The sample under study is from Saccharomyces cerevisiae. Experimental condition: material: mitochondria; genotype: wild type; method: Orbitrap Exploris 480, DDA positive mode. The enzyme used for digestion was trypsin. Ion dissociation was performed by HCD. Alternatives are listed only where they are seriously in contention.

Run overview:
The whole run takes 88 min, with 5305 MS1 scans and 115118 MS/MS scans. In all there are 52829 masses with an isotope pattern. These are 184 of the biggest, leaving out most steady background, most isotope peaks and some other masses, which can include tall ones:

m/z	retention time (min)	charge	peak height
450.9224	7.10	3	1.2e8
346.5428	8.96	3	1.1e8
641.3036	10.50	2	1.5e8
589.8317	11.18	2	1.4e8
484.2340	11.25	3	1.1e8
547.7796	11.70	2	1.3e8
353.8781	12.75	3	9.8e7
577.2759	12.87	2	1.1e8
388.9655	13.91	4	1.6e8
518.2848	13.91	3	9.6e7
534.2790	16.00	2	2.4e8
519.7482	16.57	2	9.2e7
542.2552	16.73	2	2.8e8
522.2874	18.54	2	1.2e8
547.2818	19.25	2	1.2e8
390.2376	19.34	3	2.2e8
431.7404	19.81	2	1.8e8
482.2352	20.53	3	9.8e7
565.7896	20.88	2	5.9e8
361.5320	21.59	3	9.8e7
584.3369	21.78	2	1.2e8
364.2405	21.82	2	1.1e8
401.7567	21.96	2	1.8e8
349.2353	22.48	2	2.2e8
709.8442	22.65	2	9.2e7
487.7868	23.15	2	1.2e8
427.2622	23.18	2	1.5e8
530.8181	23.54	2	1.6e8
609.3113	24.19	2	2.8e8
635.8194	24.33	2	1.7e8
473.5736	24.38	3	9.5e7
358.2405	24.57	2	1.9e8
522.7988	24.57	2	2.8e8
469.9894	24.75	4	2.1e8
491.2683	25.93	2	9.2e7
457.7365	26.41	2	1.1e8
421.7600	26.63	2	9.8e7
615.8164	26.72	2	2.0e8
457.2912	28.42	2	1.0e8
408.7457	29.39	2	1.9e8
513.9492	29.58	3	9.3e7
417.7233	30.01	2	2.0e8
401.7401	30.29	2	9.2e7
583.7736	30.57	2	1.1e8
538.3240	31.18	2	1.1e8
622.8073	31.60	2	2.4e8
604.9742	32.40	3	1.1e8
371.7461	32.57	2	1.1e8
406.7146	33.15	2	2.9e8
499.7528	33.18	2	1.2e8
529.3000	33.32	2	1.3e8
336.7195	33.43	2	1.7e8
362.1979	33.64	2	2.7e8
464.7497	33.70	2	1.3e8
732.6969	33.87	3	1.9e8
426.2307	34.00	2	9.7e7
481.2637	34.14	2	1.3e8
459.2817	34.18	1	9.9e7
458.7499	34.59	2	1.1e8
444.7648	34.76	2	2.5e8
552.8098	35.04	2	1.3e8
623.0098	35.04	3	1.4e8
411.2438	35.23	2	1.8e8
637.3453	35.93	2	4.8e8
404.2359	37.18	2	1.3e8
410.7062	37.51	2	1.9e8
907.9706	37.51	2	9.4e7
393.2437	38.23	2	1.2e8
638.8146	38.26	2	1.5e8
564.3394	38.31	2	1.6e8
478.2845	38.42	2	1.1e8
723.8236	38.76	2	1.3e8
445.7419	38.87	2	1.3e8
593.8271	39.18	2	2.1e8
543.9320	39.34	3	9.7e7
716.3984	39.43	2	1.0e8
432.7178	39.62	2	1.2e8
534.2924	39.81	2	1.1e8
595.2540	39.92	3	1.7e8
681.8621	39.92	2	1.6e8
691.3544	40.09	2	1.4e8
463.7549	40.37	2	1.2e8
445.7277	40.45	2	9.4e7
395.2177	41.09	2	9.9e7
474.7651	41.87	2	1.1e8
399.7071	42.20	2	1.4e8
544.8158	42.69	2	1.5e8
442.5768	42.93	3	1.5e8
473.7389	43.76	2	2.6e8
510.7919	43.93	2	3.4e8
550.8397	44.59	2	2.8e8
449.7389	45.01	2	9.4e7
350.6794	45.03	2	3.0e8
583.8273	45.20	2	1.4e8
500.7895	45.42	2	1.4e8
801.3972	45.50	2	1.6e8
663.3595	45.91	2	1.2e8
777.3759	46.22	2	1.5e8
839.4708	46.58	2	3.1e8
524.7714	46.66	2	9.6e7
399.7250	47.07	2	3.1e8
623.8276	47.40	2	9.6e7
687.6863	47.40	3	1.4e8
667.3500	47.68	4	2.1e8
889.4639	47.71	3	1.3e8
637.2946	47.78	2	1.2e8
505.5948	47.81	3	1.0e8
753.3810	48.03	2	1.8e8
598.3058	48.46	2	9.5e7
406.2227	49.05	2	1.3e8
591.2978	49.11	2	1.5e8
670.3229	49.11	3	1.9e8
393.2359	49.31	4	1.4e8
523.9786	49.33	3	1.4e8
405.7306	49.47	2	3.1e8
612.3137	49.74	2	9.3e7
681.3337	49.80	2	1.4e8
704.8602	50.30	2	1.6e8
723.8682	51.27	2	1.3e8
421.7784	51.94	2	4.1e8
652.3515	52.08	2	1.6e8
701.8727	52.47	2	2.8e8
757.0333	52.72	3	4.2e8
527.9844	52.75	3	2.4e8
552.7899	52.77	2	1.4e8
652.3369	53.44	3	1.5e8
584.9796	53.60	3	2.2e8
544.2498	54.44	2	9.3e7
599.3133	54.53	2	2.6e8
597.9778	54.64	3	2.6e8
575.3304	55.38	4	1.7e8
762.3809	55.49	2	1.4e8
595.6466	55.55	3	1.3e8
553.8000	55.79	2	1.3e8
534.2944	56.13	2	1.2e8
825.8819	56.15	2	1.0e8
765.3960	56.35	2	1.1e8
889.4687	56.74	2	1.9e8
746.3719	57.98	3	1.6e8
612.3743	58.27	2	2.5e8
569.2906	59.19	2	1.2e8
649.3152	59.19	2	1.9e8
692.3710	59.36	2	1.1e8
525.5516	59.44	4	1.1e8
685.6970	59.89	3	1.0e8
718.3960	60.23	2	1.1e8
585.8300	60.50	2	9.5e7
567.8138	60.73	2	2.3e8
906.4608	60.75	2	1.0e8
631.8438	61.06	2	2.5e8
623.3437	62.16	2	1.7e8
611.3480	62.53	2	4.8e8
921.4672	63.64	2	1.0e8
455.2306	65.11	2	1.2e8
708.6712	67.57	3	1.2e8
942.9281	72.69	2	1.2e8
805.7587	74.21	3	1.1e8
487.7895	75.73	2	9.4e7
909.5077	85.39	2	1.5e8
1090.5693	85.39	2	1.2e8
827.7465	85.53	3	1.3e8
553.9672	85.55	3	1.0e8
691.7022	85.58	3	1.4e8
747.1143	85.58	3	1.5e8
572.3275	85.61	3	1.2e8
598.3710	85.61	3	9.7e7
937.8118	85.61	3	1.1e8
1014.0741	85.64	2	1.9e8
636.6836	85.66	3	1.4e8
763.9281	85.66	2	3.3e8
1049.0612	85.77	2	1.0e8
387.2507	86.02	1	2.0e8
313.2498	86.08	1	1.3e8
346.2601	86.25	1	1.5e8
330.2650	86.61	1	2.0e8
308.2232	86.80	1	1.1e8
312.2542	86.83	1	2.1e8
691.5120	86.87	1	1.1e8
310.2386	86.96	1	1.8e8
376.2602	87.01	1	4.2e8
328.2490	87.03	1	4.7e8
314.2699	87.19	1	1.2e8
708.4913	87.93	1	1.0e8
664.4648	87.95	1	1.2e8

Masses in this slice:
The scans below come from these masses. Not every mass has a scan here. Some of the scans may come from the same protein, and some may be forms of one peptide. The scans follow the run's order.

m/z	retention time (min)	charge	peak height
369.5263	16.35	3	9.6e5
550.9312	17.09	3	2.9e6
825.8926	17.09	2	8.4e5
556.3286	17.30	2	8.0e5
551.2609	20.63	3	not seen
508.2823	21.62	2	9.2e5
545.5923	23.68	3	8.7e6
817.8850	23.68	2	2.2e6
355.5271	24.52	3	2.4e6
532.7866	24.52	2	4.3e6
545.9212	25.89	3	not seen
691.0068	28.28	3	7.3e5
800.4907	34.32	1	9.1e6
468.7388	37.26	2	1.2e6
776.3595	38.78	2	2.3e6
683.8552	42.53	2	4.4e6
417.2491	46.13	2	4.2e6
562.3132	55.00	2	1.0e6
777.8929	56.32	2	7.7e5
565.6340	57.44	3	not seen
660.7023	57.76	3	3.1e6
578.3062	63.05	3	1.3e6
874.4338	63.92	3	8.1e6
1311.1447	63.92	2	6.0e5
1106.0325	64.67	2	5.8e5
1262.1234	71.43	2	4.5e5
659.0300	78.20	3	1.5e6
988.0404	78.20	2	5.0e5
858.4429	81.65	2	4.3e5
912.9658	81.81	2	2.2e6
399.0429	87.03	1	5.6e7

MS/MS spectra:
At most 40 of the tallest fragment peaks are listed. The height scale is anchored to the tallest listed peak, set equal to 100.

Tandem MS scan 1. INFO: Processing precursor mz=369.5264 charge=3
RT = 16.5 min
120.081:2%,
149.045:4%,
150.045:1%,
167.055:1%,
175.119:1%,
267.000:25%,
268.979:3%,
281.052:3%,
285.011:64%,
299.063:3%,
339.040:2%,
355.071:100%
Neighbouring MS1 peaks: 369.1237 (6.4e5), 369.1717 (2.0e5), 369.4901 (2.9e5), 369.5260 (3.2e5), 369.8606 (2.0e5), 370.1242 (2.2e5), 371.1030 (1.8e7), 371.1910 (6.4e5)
Leading candidate: ERFEEQLR [0.60]
From: Methyltransferase OMS1, mitochondrial (OMS1, Q06668), if the peptide is right
Labelled peaks: 120.081 imm. F, 175.119 y1

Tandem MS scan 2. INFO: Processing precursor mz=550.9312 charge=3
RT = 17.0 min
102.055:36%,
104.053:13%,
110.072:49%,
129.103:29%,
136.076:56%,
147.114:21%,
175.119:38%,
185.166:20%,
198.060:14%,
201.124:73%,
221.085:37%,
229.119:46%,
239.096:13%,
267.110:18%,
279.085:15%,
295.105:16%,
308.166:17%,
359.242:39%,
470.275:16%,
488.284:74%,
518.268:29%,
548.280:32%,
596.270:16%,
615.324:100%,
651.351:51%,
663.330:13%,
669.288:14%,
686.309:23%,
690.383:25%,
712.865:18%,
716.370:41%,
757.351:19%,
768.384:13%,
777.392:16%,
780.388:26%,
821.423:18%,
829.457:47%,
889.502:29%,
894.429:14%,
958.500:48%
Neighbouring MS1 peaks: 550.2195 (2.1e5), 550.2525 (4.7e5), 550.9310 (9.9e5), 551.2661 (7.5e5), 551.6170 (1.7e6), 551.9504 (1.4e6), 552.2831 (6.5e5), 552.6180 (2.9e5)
Leading candidate: KQEEGNANEYEALR [0.99]
From: Methyltransferase OMS1, mitochondrial (OMS1, Q06668)
Labelled peaks: 102.055 imm. E, 136.076 imm. Y, 175.119 y1, 359.242 y3, 470.275 y4-H2O, 488.284 y4, 651.351 y5, 669.288 b6-NH3, 686.309 b6, 757.351 b7, 780.388 y6, 894.429 y7
Probably co-isolated: VEVTEHELTPSQQR (3+), giving 229.119 b2, 518.268 y4, 615.324 y5, 716.370 y6, 829.457 y7, 958.500 y8

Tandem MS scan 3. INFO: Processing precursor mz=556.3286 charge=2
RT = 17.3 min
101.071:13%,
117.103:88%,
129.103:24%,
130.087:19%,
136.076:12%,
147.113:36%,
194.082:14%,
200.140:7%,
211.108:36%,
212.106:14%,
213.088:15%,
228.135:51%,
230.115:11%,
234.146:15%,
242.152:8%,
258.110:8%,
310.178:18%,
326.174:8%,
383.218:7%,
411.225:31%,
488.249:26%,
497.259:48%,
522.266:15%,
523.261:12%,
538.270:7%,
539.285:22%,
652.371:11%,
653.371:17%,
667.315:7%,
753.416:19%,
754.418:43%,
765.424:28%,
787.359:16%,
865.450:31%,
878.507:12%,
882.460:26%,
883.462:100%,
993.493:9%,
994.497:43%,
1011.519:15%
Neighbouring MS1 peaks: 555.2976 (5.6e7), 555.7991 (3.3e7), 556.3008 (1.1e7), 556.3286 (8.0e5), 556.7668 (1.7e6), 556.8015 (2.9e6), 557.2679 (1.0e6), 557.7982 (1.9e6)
Leading candidate: KKHEELLSK [0.90]
From: Nuclear segregation protein BFR1 (BFR1, P38934)
Labelled peaks: 129.103 y1-H2O, 130.087 y1-NH3, 147.113 y1, 234.146 y2, 383.218 b6 2+, 765.424 b6, 878.507 b7

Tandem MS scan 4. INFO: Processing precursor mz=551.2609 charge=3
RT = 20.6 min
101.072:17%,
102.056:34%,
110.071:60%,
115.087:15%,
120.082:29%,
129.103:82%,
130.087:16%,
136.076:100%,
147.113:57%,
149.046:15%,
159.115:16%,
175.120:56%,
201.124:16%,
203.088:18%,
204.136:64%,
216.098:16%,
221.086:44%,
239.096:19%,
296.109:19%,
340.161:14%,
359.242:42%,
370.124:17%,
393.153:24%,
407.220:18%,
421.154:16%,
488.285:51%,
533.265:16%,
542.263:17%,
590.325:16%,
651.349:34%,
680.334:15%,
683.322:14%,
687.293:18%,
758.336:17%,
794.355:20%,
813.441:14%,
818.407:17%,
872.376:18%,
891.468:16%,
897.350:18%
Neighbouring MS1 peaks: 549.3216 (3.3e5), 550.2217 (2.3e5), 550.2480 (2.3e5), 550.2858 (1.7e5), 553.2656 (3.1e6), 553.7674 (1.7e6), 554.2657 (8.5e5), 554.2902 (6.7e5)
Compared with scan 2, this peptide measures about 0.99 Da heavier. Recurring here: that scan's y1, y3, y4 and y5. Moved by the same mass: scan 2's b6 to 687.293, b7 to 758.336.
Leading candidate: KQEEGN(+0.98)ANEYEALR [0.90] / KQ(+0.98)EEGNANEYEALR [0.10]
From: Methyltransferase OMS1, mitochondrial (OMS1, Q06668)
Labelled peaks for the first candidate: 101.072 imm. Q, 102.056 imm. E, 136.076 imm. Y, 175.120 y1, 359.242 y3, 488.285 y4, 651.349 y5, 687.293 b6, 758.336 b7, 872.376 b8

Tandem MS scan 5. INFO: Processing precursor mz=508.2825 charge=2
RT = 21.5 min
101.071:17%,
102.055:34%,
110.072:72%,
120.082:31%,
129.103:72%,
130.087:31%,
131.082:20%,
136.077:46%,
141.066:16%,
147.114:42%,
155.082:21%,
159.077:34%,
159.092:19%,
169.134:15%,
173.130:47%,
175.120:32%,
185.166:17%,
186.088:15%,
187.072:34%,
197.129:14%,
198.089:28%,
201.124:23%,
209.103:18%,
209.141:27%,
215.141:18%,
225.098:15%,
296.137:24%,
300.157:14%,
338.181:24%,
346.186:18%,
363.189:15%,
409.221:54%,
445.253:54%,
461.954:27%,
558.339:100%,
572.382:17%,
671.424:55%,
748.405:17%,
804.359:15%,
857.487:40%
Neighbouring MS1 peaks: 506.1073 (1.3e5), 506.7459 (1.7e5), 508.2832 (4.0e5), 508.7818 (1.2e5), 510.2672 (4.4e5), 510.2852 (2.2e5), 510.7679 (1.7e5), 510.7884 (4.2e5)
Leading candidate: GTGEILVNGR [0.99]
From: Small ribosomal subunit protein uS9m (MRPS9, P38120)
Labelled peaks: 102.055 imm. E, 131.082 a2, 141.066 b2-H2O, 159.077 b2, 175.120 y1, 198.089 b3-H2O, 300.157 internal GEI, 346.186 y3, 445.253 y4, 558.339 y5, 671.424 y6, 857.487 y8

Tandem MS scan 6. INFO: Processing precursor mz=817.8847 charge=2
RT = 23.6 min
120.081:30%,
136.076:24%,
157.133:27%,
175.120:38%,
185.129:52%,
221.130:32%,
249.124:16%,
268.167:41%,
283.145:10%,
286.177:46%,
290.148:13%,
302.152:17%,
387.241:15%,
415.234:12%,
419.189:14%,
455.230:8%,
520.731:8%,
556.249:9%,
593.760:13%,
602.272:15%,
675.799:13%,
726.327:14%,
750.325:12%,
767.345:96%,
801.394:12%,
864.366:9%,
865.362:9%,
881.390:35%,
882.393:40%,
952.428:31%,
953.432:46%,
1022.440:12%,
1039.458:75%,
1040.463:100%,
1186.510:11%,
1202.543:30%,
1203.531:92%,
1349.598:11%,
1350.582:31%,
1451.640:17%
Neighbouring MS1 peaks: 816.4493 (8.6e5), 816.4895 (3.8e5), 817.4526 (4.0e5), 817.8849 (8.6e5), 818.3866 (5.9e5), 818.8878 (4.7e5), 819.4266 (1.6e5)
Leading candidate: LATFYSANPNHEDR [0.99]
From: Small ribosomal subunit protein uS9m (MRPS9, P38120)
Labelled peaks: 120.081 imm. F, 136.076 imm. Y, 157.133 a2, 175.120 y1, 185.129 b2, 221.130 internal TF-CO, 249.124 internal TF, 268.167 b3-H2O, 286.177 b3, 290.148 y2, 415.234 b4-H2O, 419.189 y3, 556.249 y4, 750.325 y6-NH3, 767.345 y6, 864.366 y7-NH3, 865.362 y7-NH3 M+1, 881.390 y7, 952.428 y8, 1022.440 y9-NH3, 1039.458 y9, 1349.598 y11

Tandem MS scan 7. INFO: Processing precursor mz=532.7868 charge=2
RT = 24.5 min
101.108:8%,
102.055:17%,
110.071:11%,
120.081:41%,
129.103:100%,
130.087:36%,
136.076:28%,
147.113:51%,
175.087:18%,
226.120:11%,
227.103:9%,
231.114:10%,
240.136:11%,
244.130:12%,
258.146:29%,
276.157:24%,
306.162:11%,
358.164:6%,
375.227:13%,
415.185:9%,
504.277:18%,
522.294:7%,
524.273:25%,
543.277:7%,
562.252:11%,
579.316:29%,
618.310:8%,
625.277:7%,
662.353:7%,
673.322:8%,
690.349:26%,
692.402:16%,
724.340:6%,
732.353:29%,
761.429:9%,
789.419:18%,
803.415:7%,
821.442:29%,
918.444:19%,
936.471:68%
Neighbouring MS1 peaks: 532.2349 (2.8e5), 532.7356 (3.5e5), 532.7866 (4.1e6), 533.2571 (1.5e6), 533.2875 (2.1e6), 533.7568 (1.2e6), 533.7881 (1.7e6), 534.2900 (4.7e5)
Leading candidate: KDELGFVEK [0.99]
From: Methyltransferase OMS1, mitochondrial (OMS1, Q06668)
Labelled peaks: 101.108 a1, 102.055 imm. E, 120.081 imm. F, 129.103 y1-H2O, 130.087 y1-NH3, 147.113 y1, 226.120 b2-H2O, 227.103 b2-NH3, 244.130 b2, 258.146 y2-H2O, 276.157 y2, 358.164 internal DEL, 375.227 y3, 415.185 internal DELG, 504.277 y4-H2O, 522.294 y4, 524.273 precursor-NH3 2+, 543.277 b5, 579.316 y5, 662.353 a6, 673.322 b6-NH3, 690.349 b6, 692.402 y6, 789.419 b7, 821.442 y7, 936.471 y8

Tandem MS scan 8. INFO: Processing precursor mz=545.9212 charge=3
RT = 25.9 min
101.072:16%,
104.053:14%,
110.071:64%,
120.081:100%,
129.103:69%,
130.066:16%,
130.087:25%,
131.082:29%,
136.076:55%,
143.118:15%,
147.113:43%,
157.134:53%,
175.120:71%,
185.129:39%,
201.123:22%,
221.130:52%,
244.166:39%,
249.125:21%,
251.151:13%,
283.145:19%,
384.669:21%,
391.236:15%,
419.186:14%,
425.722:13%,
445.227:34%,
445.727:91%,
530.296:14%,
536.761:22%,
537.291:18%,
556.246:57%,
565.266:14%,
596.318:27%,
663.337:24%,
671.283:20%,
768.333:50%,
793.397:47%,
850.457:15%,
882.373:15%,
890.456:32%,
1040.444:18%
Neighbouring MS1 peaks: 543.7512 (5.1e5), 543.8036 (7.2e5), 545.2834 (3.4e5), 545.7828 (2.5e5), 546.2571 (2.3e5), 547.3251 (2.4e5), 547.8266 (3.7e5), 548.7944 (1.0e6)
Compared with scan 6, the neutral mass is about 0.99 Da heavier. Recurring here: scan 6's b2, y1, y3 and y4. Shifted by that mass: scan 6's y6 to 768.333, y7 to 882.373, y9 to 1040.444.
Leading candidate: LATFYSANPN(+0.98)HEDR [0.99]
From: Small ribosomal subunit protein uS9m (MRPS9, P38120)
Labelled peaks: 110.071 imm. H, 120.081 imm. F, 136.076 imm. Y, 157.134 a2, 175.120 y1, 185.129 b2, 221.130 internal TF-CO, 249.125 internal TF, 384.669 y6 2+, 419.186 y3, 556.246 y4, 596.318 b5, 671.283 y5, 768.333 y6, 882.373 y7, 1040.444 y9

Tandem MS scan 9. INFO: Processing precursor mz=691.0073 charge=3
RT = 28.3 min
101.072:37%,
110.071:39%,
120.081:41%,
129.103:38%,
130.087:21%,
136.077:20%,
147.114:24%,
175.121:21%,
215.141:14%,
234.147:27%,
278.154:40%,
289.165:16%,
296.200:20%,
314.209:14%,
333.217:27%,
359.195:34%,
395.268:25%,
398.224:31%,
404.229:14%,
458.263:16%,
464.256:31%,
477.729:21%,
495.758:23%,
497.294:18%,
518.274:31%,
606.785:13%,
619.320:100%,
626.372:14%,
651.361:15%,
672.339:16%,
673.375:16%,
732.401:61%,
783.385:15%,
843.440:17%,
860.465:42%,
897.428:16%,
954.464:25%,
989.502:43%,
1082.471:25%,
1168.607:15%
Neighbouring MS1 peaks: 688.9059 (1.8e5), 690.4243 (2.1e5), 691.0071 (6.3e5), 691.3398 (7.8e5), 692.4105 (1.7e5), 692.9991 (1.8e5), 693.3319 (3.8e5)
Leading candidate: LFHVN(+0.98)GNNGQEQLTNTQR [0.65] / LFHVNGN(+0.98)NGQEQLTNTQR [0.25] / LFHVNGNN(+0.98)GQEQLTNTQR [0.05]
From: Uncharacterized mitochondrial carrier YPR011C (YPR011C, Q12251)
Labelled peaks for the first candidate: 101.072 imm. Q, 110.071 imm. H, 120.081 imm. F, 175.121 y1, 215.141 internal LT, 398.224 b3, 404.229 y3, 477.729 b9 2+, 497.294 b4, 518.274 y4, 619.320 y5, 732.401 y6, 783.385 b7, 843.440 y7-NH3, 860.465 y7, 897.428 b8, 954.464 b9, 989.502 y8

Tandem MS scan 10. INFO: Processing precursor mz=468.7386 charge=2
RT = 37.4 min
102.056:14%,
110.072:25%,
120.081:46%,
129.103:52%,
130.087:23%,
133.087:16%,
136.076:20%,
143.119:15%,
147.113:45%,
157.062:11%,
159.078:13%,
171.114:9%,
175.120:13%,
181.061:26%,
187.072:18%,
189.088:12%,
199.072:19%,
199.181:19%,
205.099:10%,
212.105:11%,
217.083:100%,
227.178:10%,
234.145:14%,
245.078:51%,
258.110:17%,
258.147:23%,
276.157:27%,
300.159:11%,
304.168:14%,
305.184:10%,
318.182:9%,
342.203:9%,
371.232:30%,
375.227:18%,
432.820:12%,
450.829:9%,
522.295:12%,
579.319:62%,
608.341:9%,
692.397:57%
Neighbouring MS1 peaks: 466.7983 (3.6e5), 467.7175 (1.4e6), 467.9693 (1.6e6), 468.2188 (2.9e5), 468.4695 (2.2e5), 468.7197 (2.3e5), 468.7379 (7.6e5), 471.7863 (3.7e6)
Compared with scan 7, this peptide measures about 128.10 Da lighter. The peaks in common include that scan's y1, y2, y3, y4, y5 and y6.
Leading candidate: DELGFVEK [0.99]
From: Methyltransferase OMS1, mitochondrial (OMS1, Q06668)
Labelled peaks: 102.056 imm. E, 120.081 imm. F, 129.103 y1-H2O, 130.087 y1-NH3, 143.119 internal LG-CO, 147.113 y1, 171.114 internal LG, 205.099 internal GF, 217.083 a2, 245.078 b2, 258.147 y2-H2O, 276.157 y2, 300.159 internal ELG, 304.168 internal GFV, 318.182 internal LGF, 375.227 y3, 522.295 y4, 579.319 y5, 692.397 y6

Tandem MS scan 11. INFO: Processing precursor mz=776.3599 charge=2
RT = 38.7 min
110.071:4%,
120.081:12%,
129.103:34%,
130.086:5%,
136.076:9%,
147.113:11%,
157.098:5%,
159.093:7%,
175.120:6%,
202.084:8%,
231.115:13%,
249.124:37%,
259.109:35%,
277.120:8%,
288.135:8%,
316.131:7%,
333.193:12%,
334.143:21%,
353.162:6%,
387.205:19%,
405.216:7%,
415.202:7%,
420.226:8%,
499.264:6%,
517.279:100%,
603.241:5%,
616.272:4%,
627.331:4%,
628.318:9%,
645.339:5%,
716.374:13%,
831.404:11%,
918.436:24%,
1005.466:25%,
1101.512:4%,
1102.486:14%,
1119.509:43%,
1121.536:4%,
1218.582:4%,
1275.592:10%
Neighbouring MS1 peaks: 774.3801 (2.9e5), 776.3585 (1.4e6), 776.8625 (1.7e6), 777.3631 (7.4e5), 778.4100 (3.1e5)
Leading candidate: EFGVNSSDAQPSWK [0.99]
From: Uncharacterized mitochondrial carrier YPR011C (YPR011C, Q12251)
Labelled peaks: 120.081 imm. F, 129.103 y1-H2O, 130.086 y1-NH3, 147.113 y1, 157.098 internal GV, 159.093 imm. W, 202.084 internal NS, 249.124 a2, 259.109 b2-H2O, 277.120 b2, 316.131 b3-H2O, 333.193 y2, 334.143 b3, 415.202 b4-H2O, 420.226 y3, 499.264 y4-H2O, 517.279 y4, 616.272 b6-H2O, 627.331 y5-H2O, 628.318 y5-NH3, 645.339 y5, 716.374 y6, 831.404 y7, 918.436 y8, 1005.466 y9, 1102.486 y10-NH3, 1119.509 y10, 1218.582 y11, 1275.592 y12

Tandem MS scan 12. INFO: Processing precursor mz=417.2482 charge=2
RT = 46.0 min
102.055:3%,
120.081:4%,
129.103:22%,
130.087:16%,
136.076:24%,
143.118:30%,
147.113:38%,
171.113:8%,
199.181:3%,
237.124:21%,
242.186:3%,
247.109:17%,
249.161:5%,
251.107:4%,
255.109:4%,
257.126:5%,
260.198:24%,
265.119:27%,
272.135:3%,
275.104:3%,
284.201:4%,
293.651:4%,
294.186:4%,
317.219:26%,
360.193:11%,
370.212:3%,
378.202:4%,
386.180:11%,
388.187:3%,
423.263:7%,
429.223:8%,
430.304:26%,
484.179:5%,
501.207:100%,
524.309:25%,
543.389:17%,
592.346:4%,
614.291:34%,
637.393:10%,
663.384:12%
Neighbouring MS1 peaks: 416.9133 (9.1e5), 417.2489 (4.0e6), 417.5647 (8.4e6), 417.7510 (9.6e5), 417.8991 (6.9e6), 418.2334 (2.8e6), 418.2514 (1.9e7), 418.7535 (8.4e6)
Leading candidate: GLAANLFK [0.99]
From: Uncharacterized mitochondrial carrier YPR011C (YPR011C, Q12251)
Labelled peaks: 120.081 imm. F, 129.103 y1-H2O, 130.087 y1-NH3, 143.118 a2, 147.113 y1, 171.113 b2, 294.186 y2, 592.346 y5, 663.384 y6

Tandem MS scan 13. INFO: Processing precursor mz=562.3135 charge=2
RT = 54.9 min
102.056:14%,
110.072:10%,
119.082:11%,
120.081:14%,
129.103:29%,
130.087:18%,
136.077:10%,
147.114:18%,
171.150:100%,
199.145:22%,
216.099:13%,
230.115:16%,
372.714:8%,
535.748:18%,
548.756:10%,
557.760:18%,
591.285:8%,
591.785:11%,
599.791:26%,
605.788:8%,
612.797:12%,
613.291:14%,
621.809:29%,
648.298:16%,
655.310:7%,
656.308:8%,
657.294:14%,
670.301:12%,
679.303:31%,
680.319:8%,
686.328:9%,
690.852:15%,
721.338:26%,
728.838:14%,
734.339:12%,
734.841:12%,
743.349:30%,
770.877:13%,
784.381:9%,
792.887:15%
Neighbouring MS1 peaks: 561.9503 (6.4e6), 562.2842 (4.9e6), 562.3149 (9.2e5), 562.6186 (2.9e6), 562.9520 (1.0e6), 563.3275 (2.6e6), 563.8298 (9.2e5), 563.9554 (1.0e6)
Leading candidate: TQLLYMLNK [0.30]
From: Small ribosomal subunit protein uS9m (MRPS9, P38120), if the peptide is right
Labelled peaks: 129.103 y1-H2O, 130.087 y1-NH3, 136.077 imm. Y, 147.114 y1, 230.115 b2

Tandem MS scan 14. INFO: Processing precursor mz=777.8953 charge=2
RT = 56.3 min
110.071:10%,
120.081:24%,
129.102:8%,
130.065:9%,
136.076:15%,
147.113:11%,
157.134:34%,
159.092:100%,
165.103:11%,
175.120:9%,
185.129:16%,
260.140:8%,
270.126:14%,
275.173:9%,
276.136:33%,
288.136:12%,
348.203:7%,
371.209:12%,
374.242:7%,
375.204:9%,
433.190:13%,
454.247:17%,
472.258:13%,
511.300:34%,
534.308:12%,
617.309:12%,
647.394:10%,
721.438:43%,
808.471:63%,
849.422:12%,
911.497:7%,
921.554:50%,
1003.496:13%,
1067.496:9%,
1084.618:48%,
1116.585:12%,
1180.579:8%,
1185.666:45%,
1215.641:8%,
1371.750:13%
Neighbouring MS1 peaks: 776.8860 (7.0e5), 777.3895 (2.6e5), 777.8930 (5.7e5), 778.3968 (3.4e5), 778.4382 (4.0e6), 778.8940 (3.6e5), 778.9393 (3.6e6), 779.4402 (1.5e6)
Leading candidate: FQVLAM(+15.99)GGNELGFR [0.90]
From: Uncharacterized mitochondrial carrier YPR011C (YPR011C, Q12251)
Labelled peaks: 120.081 imm. F, 175.120 y1, 276.136 b2, 375.204 b3, 849.422 y8, 1003.496 y10-CH4SO, 1067.496 y10, 1116.585 y11-CH4SO, 1180.579 y11

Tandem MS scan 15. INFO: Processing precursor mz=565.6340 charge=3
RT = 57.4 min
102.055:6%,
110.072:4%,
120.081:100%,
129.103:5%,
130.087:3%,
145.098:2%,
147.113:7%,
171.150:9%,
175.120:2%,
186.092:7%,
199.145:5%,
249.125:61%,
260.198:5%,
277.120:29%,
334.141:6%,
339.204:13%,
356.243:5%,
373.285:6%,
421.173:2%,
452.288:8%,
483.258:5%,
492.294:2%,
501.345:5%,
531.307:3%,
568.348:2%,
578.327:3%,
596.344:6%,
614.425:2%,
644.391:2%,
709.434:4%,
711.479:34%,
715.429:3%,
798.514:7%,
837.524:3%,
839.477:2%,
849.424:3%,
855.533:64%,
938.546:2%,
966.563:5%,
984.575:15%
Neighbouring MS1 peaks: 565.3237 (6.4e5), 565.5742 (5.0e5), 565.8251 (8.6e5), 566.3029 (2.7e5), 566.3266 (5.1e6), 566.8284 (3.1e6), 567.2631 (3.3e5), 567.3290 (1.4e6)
Leading candidate: RFQVLAMGGNELGFR [0.90]
From: Uncharacterized mitochondrial carrier YPR011C (YPR011C, Q12251)
Labelled peaks: 102.055 imm. E, 120.081 imm. F, 175.120 y1, 492.294 y4, 531.307 b4, 644.391 b5, 715.429 b6, 849.424 y8
Probably co-isolated: FEGSPLQILK (2+), giving 147.113 y1, 260.198 y2, 277.120 b2, 334.141 b3, 373.285 y3, 421.173 b4, 501.345 y4, 614.425 y5, 711.479 y6, 798.514 y7, 855.533 y8, 984.575 y9

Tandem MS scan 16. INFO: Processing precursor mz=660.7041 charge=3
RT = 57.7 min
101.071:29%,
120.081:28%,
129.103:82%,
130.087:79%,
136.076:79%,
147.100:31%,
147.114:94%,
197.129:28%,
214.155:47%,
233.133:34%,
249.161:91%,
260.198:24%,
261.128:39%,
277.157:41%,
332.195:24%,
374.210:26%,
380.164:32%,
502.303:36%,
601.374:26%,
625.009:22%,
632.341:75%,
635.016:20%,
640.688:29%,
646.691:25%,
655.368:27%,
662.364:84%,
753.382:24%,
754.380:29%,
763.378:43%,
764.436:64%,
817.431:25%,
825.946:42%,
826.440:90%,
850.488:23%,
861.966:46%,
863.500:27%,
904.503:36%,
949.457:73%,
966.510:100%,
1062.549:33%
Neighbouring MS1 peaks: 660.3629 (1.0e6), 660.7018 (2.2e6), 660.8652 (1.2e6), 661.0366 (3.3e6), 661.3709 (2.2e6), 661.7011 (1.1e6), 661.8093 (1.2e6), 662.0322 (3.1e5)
Leading candidate: unidentified

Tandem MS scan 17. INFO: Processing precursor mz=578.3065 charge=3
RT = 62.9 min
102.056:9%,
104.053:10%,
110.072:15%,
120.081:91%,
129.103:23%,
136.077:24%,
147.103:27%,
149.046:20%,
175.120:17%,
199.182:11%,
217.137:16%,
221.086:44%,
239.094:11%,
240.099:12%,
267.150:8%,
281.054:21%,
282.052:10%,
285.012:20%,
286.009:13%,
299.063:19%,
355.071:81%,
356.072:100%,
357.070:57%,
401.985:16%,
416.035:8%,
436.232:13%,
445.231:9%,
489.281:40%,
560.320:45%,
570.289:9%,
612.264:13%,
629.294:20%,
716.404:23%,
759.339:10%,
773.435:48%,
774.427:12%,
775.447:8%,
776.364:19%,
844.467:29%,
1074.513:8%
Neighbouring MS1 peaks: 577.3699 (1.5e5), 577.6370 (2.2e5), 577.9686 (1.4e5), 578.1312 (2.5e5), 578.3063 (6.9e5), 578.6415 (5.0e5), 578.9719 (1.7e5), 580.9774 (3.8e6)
Leading candidate: QDSNIAFLAGGVAGAVSR [0.99]
From: Uncharacterized mitochondrial carrier YPR011C (YPR011C, Q12251)
Labelled peaks: 120.081 imm. F, 175.120 y1, 489.281 y5, 560.320 y6, 612.264 b6-NH3, 629.294 b6, 716.404 y8, 759.339 b7-NH3, 773.435 y9, 776.364 b7, 844.467 y10

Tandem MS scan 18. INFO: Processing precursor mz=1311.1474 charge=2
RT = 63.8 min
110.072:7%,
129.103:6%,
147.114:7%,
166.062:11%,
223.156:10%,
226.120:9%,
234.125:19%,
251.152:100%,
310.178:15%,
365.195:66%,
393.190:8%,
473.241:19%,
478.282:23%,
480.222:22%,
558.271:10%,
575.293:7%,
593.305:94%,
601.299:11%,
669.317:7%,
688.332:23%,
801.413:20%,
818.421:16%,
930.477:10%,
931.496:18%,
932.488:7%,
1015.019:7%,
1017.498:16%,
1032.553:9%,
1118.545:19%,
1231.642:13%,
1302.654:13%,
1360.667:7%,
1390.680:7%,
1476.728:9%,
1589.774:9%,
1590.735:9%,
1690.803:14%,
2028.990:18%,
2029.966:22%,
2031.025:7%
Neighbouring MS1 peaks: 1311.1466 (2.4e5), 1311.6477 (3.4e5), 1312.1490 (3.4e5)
Leading candidate: LHNIDPQLTNDEITSELSQYYK [0.99]
From: Small ribosomal subunit protein uS9m (MRPS9, P38120)
Labelled peaks: 110.072 imm. H, 129.103 y1-H2O, 147.114 y1, 223.156 a2, 226.120 internal PQ, 251.152 b2, 310.178 y2, 365.195 b3, 473.241 y3, 478.282 b4, 480.222 internal HNID, 575.293 b5-H2O, 593.305 b5, 601.299 y4, 688.332 y5, 801.413 y6, 818.421 b7, 930.477 y7, 931.496 b8, 1017.498 y8, 1032.553 b9, 1118.545 y9, 1231.642 y10, 1302.654 precursor-NH3 2+, 1360.667 y11, 1390.680 b12, 1690.803 y14, 2028.990 y17

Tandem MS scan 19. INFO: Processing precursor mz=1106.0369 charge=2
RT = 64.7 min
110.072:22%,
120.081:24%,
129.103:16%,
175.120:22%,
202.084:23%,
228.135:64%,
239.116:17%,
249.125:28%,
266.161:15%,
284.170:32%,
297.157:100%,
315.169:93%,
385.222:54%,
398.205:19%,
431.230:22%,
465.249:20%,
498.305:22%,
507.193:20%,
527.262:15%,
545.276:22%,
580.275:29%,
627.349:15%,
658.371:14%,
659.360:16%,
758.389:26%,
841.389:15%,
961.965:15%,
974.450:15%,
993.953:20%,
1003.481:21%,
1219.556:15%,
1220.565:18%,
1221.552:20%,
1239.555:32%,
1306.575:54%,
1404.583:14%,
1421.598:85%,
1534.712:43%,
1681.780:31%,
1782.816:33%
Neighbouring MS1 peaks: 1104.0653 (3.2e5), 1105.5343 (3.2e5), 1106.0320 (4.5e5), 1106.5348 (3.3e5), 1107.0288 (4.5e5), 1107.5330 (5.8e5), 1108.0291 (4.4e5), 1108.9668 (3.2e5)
Leading candidate: INSITFLDSSENMMEITHK isolated at M+1 [0.99]
From: Methyltransferase OMS1, mitochondrial (OMS1, Q06668)
Labelled peaks: 110.072 imm. H, 120.081 imm. F, 129.103 y1-H2O, 202.084 internal NS, 228.135 b2, 239.116 internal TH, 249.125 internal TF, 266.161 y2-H2O, 284.170 y2, 297.157 b3-H2O, 315.169 b3, 385.222 y3, 498.305 y4, 627.349 y5, 658.371 b6-H2O, 758.389 y6, 841.389 y14 2+, 1003.481 y8, 1219.556 y10, 1220.565 y10 M+1, 1306.575 y11, 1404.583 y12-NH3, 1421.598 y12, 1534.712 y13, 1681.780 y14, 1782.816 y15

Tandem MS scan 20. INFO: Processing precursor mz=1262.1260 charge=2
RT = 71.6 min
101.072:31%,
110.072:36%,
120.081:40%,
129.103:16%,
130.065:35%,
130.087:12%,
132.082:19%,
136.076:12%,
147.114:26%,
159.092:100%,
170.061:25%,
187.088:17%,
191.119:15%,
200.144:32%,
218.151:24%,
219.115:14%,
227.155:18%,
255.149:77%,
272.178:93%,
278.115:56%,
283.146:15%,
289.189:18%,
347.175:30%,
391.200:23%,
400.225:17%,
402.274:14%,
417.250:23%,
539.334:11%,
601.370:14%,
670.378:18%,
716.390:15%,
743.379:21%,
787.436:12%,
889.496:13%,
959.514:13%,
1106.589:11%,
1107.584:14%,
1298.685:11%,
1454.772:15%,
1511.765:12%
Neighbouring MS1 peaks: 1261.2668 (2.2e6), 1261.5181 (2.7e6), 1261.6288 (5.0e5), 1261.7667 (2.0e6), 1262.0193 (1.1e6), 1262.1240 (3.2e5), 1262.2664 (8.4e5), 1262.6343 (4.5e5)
Leading candidate: YNIFATTSGGGPTGQAESIMHAIAK isolated at M+1 [0.85]
From: Small ribosomal subunit protein uS9m (MRPS9, P38120)
Labelled peaks: 101.072 imm. Q, 110.072 imm. H, 120.081 imm. F, 129.103 y1-H2O, 130.087 y1-NH3, 136.076 imm. Y, 147.114 y1, 218.151 y2, 278.115 b2, 391.200 b3, 402.274 y4, 539.334 y5, 670.378 y6

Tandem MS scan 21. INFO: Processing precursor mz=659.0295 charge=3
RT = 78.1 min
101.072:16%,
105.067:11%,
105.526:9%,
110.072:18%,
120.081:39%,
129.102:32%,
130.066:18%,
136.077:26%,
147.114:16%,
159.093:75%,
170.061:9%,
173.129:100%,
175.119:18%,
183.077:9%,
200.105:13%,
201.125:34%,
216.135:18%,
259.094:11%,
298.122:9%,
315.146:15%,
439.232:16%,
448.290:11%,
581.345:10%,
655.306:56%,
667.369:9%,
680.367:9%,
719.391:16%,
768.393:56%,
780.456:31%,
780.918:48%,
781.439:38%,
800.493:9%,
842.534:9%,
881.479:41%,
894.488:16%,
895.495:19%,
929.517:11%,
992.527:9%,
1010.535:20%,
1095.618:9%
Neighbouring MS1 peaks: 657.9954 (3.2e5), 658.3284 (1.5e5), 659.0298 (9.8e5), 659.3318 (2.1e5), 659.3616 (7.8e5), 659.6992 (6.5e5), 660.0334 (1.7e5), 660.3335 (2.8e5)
Leading candidate: SISKPPGIWQLLSETYR [0.99]
From: Uncharacterized mitochondrial carrier YPR011C (YPR011C, Q12251)
Labelled peaks: 101.072 imm. Q, 136.077 imm. Y, 159.093 imm. W, 173.129 a2, 175.119 y1, 201.125 b2, 216.135 internal SK, 315.146 internal WQ, 439.232 y3, 655.306 y5, 667.369 b7, 768.393 y6, 780.456 b8, 881.479 y7

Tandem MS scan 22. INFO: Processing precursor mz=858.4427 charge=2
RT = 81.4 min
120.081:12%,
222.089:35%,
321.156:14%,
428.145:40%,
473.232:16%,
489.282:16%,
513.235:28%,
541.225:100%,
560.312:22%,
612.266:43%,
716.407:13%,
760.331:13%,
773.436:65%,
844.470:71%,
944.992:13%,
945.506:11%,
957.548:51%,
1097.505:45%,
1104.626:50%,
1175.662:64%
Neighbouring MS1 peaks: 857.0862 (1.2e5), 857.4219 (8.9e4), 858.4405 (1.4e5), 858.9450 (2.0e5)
Compared with scan 17, this peptide measures about 17.03 Da lighter. Recurring here: that scan's y5, y6, y8, y9 and y10. Shifted by that mass: that scan's b6 to 612.266.
Leading candidate: (-17.03)-QDSNIAFLAGGVAGAVSR [0.99]
From: Uncharacterized mitochondrial carrier YPR011C (YPR011C, Q12251)
Labelled peaks: 120.081 imm. F, 428.145 b4, 489.282 y5, 513.235 a5, 541.225 b5, 560.312 y6, 612.266 b6, 716.407 y8, 773.436 y9, 844.470 y10, 957.548 y11, 1104.626 y12, 1175.662 y13

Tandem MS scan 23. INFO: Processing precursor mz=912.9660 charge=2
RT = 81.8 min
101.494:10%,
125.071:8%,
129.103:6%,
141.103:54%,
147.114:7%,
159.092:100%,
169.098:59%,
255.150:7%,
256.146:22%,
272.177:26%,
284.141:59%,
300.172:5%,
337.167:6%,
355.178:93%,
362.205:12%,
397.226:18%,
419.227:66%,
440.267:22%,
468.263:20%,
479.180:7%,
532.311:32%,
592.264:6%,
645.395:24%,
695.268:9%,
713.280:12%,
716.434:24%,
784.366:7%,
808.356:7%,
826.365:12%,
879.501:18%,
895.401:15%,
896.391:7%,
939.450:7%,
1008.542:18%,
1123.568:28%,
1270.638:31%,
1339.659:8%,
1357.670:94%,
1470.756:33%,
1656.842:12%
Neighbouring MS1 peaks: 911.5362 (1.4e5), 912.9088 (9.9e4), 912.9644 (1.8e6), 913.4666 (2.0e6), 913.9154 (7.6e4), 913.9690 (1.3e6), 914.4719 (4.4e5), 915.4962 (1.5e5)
Leading candidate: APWISFDEYALIGGGTK [0.99]
From: Small ribosomal subunit protein uS9m (MRPS9, P38120)
Labelled peaks: 129.103 y1-H2O, 141.103 a2, 147.114 y1, 159.092 imm. W, 169.098 b2, 256.146 internal PW-CO, 272.177 internal WI-CO, 284.141 internal PW, 300.172 internal WI, 337.167 b3-H2O, 355.178 b3, 362.205 y4, 397.226 internal PWI, 419.227 y5, 440.267 a4, 468.263 b4, 479.180 internal SFDE, 532.311 y6, 645.395 y7, 716.434 y8, 879.501 y9, 1008.542 y10, 1123.568 y11, 1270.638 y12, 1339.659 y13-H2O, 1357.670 y13, 1470.756 y14, 1656.842 y15

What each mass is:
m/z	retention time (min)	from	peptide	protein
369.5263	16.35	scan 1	ERFEEQLR (uncertain)	OMS1, if the peptide is right
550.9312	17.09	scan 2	KQEEGNANEYEALR	OMS1
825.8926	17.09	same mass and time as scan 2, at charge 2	KQEEGNANEYEALR	OMS1
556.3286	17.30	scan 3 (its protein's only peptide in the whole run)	KKHEELLSK	BFR1 (rests on one peptide)
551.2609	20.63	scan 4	KQEEGN(+0.98)ANEYEALR (site uncertain)	OMS1
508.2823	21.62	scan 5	GTGEILVNGR	MRPS9
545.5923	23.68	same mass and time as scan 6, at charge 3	LATFYSANPNHEDR	MRPS9
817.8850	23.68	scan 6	LATFYSANPNHEDR	MRPS9
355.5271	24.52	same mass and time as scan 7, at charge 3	KDELGFVEK	OMS1
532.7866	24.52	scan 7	KDELGFVEK	OMS1
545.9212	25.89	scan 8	LATFYSANPN(+0.98)HEDR	MRPS9
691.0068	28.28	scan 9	LFHVN(+0.98)GNNGQEQLTNTQR (site uncertain)	YPR011C
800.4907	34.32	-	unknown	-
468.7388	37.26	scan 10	DELGFVEK	OMS1
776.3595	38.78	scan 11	EFGVNSSDAQPSWK	YPR011C
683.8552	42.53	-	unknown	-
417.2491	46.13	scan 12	GLAANLFK	YPR011C
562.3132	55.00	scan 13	TQLLYMLNK (only a guess)	MRPS9, if the peptide is right
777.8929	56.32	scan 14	FQVLAM(+15.99)GGNELGFR	YPR011C
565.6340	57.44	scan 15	RFQVLAMGGNELGFR	YPR011C
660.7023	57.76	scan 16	unknown	-
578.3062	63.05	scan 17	QDSNIAFLAGGVAGAVSR	YPR011C
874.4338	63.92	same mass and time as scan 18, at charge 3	LHNIDPQLTNDEITSELSQYYK	MRPS9
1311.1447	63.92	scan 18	LHNIDPQLTNDEITSELSQYYK	MRPS9
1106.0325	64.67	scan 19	INSITFLDSSENMMEITHK isolated at M+1	OMS1
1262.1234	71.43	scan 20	YNIFATTSGGGPTGQAESIMHAIAK isolated at M+1	MRPS9
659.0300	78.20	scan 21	SISKPPGIWQLLSETYR	YPR011C
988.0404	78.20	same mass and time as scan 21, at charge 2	SISKPPGIWQLLSETYR	YPR011C
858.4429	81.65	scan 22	(-17.03)-QDSNIAFLAGGVAGAVSR	YPR011C
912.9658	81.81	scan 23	APWISFDEYALIGGGTK	MRPS9
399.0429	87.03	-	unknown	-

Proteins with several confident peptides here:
- Scans 2, 4, 7, 10 and 19: 4 peptides of Methyltransferase OMS1, mitochondrial (OMS1, Q06668). These scans cover residues 140-153, 264-282 and 429-437 of its 471 residues. Scan 1 may belong here too.
- Scans 5, 6, 8, 18, 20 and 23: 5 peptides of Small ribosomal subunit protein uS9m (MRPS9, P38120). These scans cover residues 41-54, 81-97, 113-134, 172-181 and 209-233 of its 278 residues. Scan 13 may belong here too.
- Scans 9, 11, 12, 14, 15, 17, 21 and 22: 7 peptides of Uncharacterized mitochondrial carrier YPR011C (YPR011C, Q12251). These scans cover residues 20-37, 108-125, 167-183, 218-231, 260-274 and 297-304 of its 326 residues.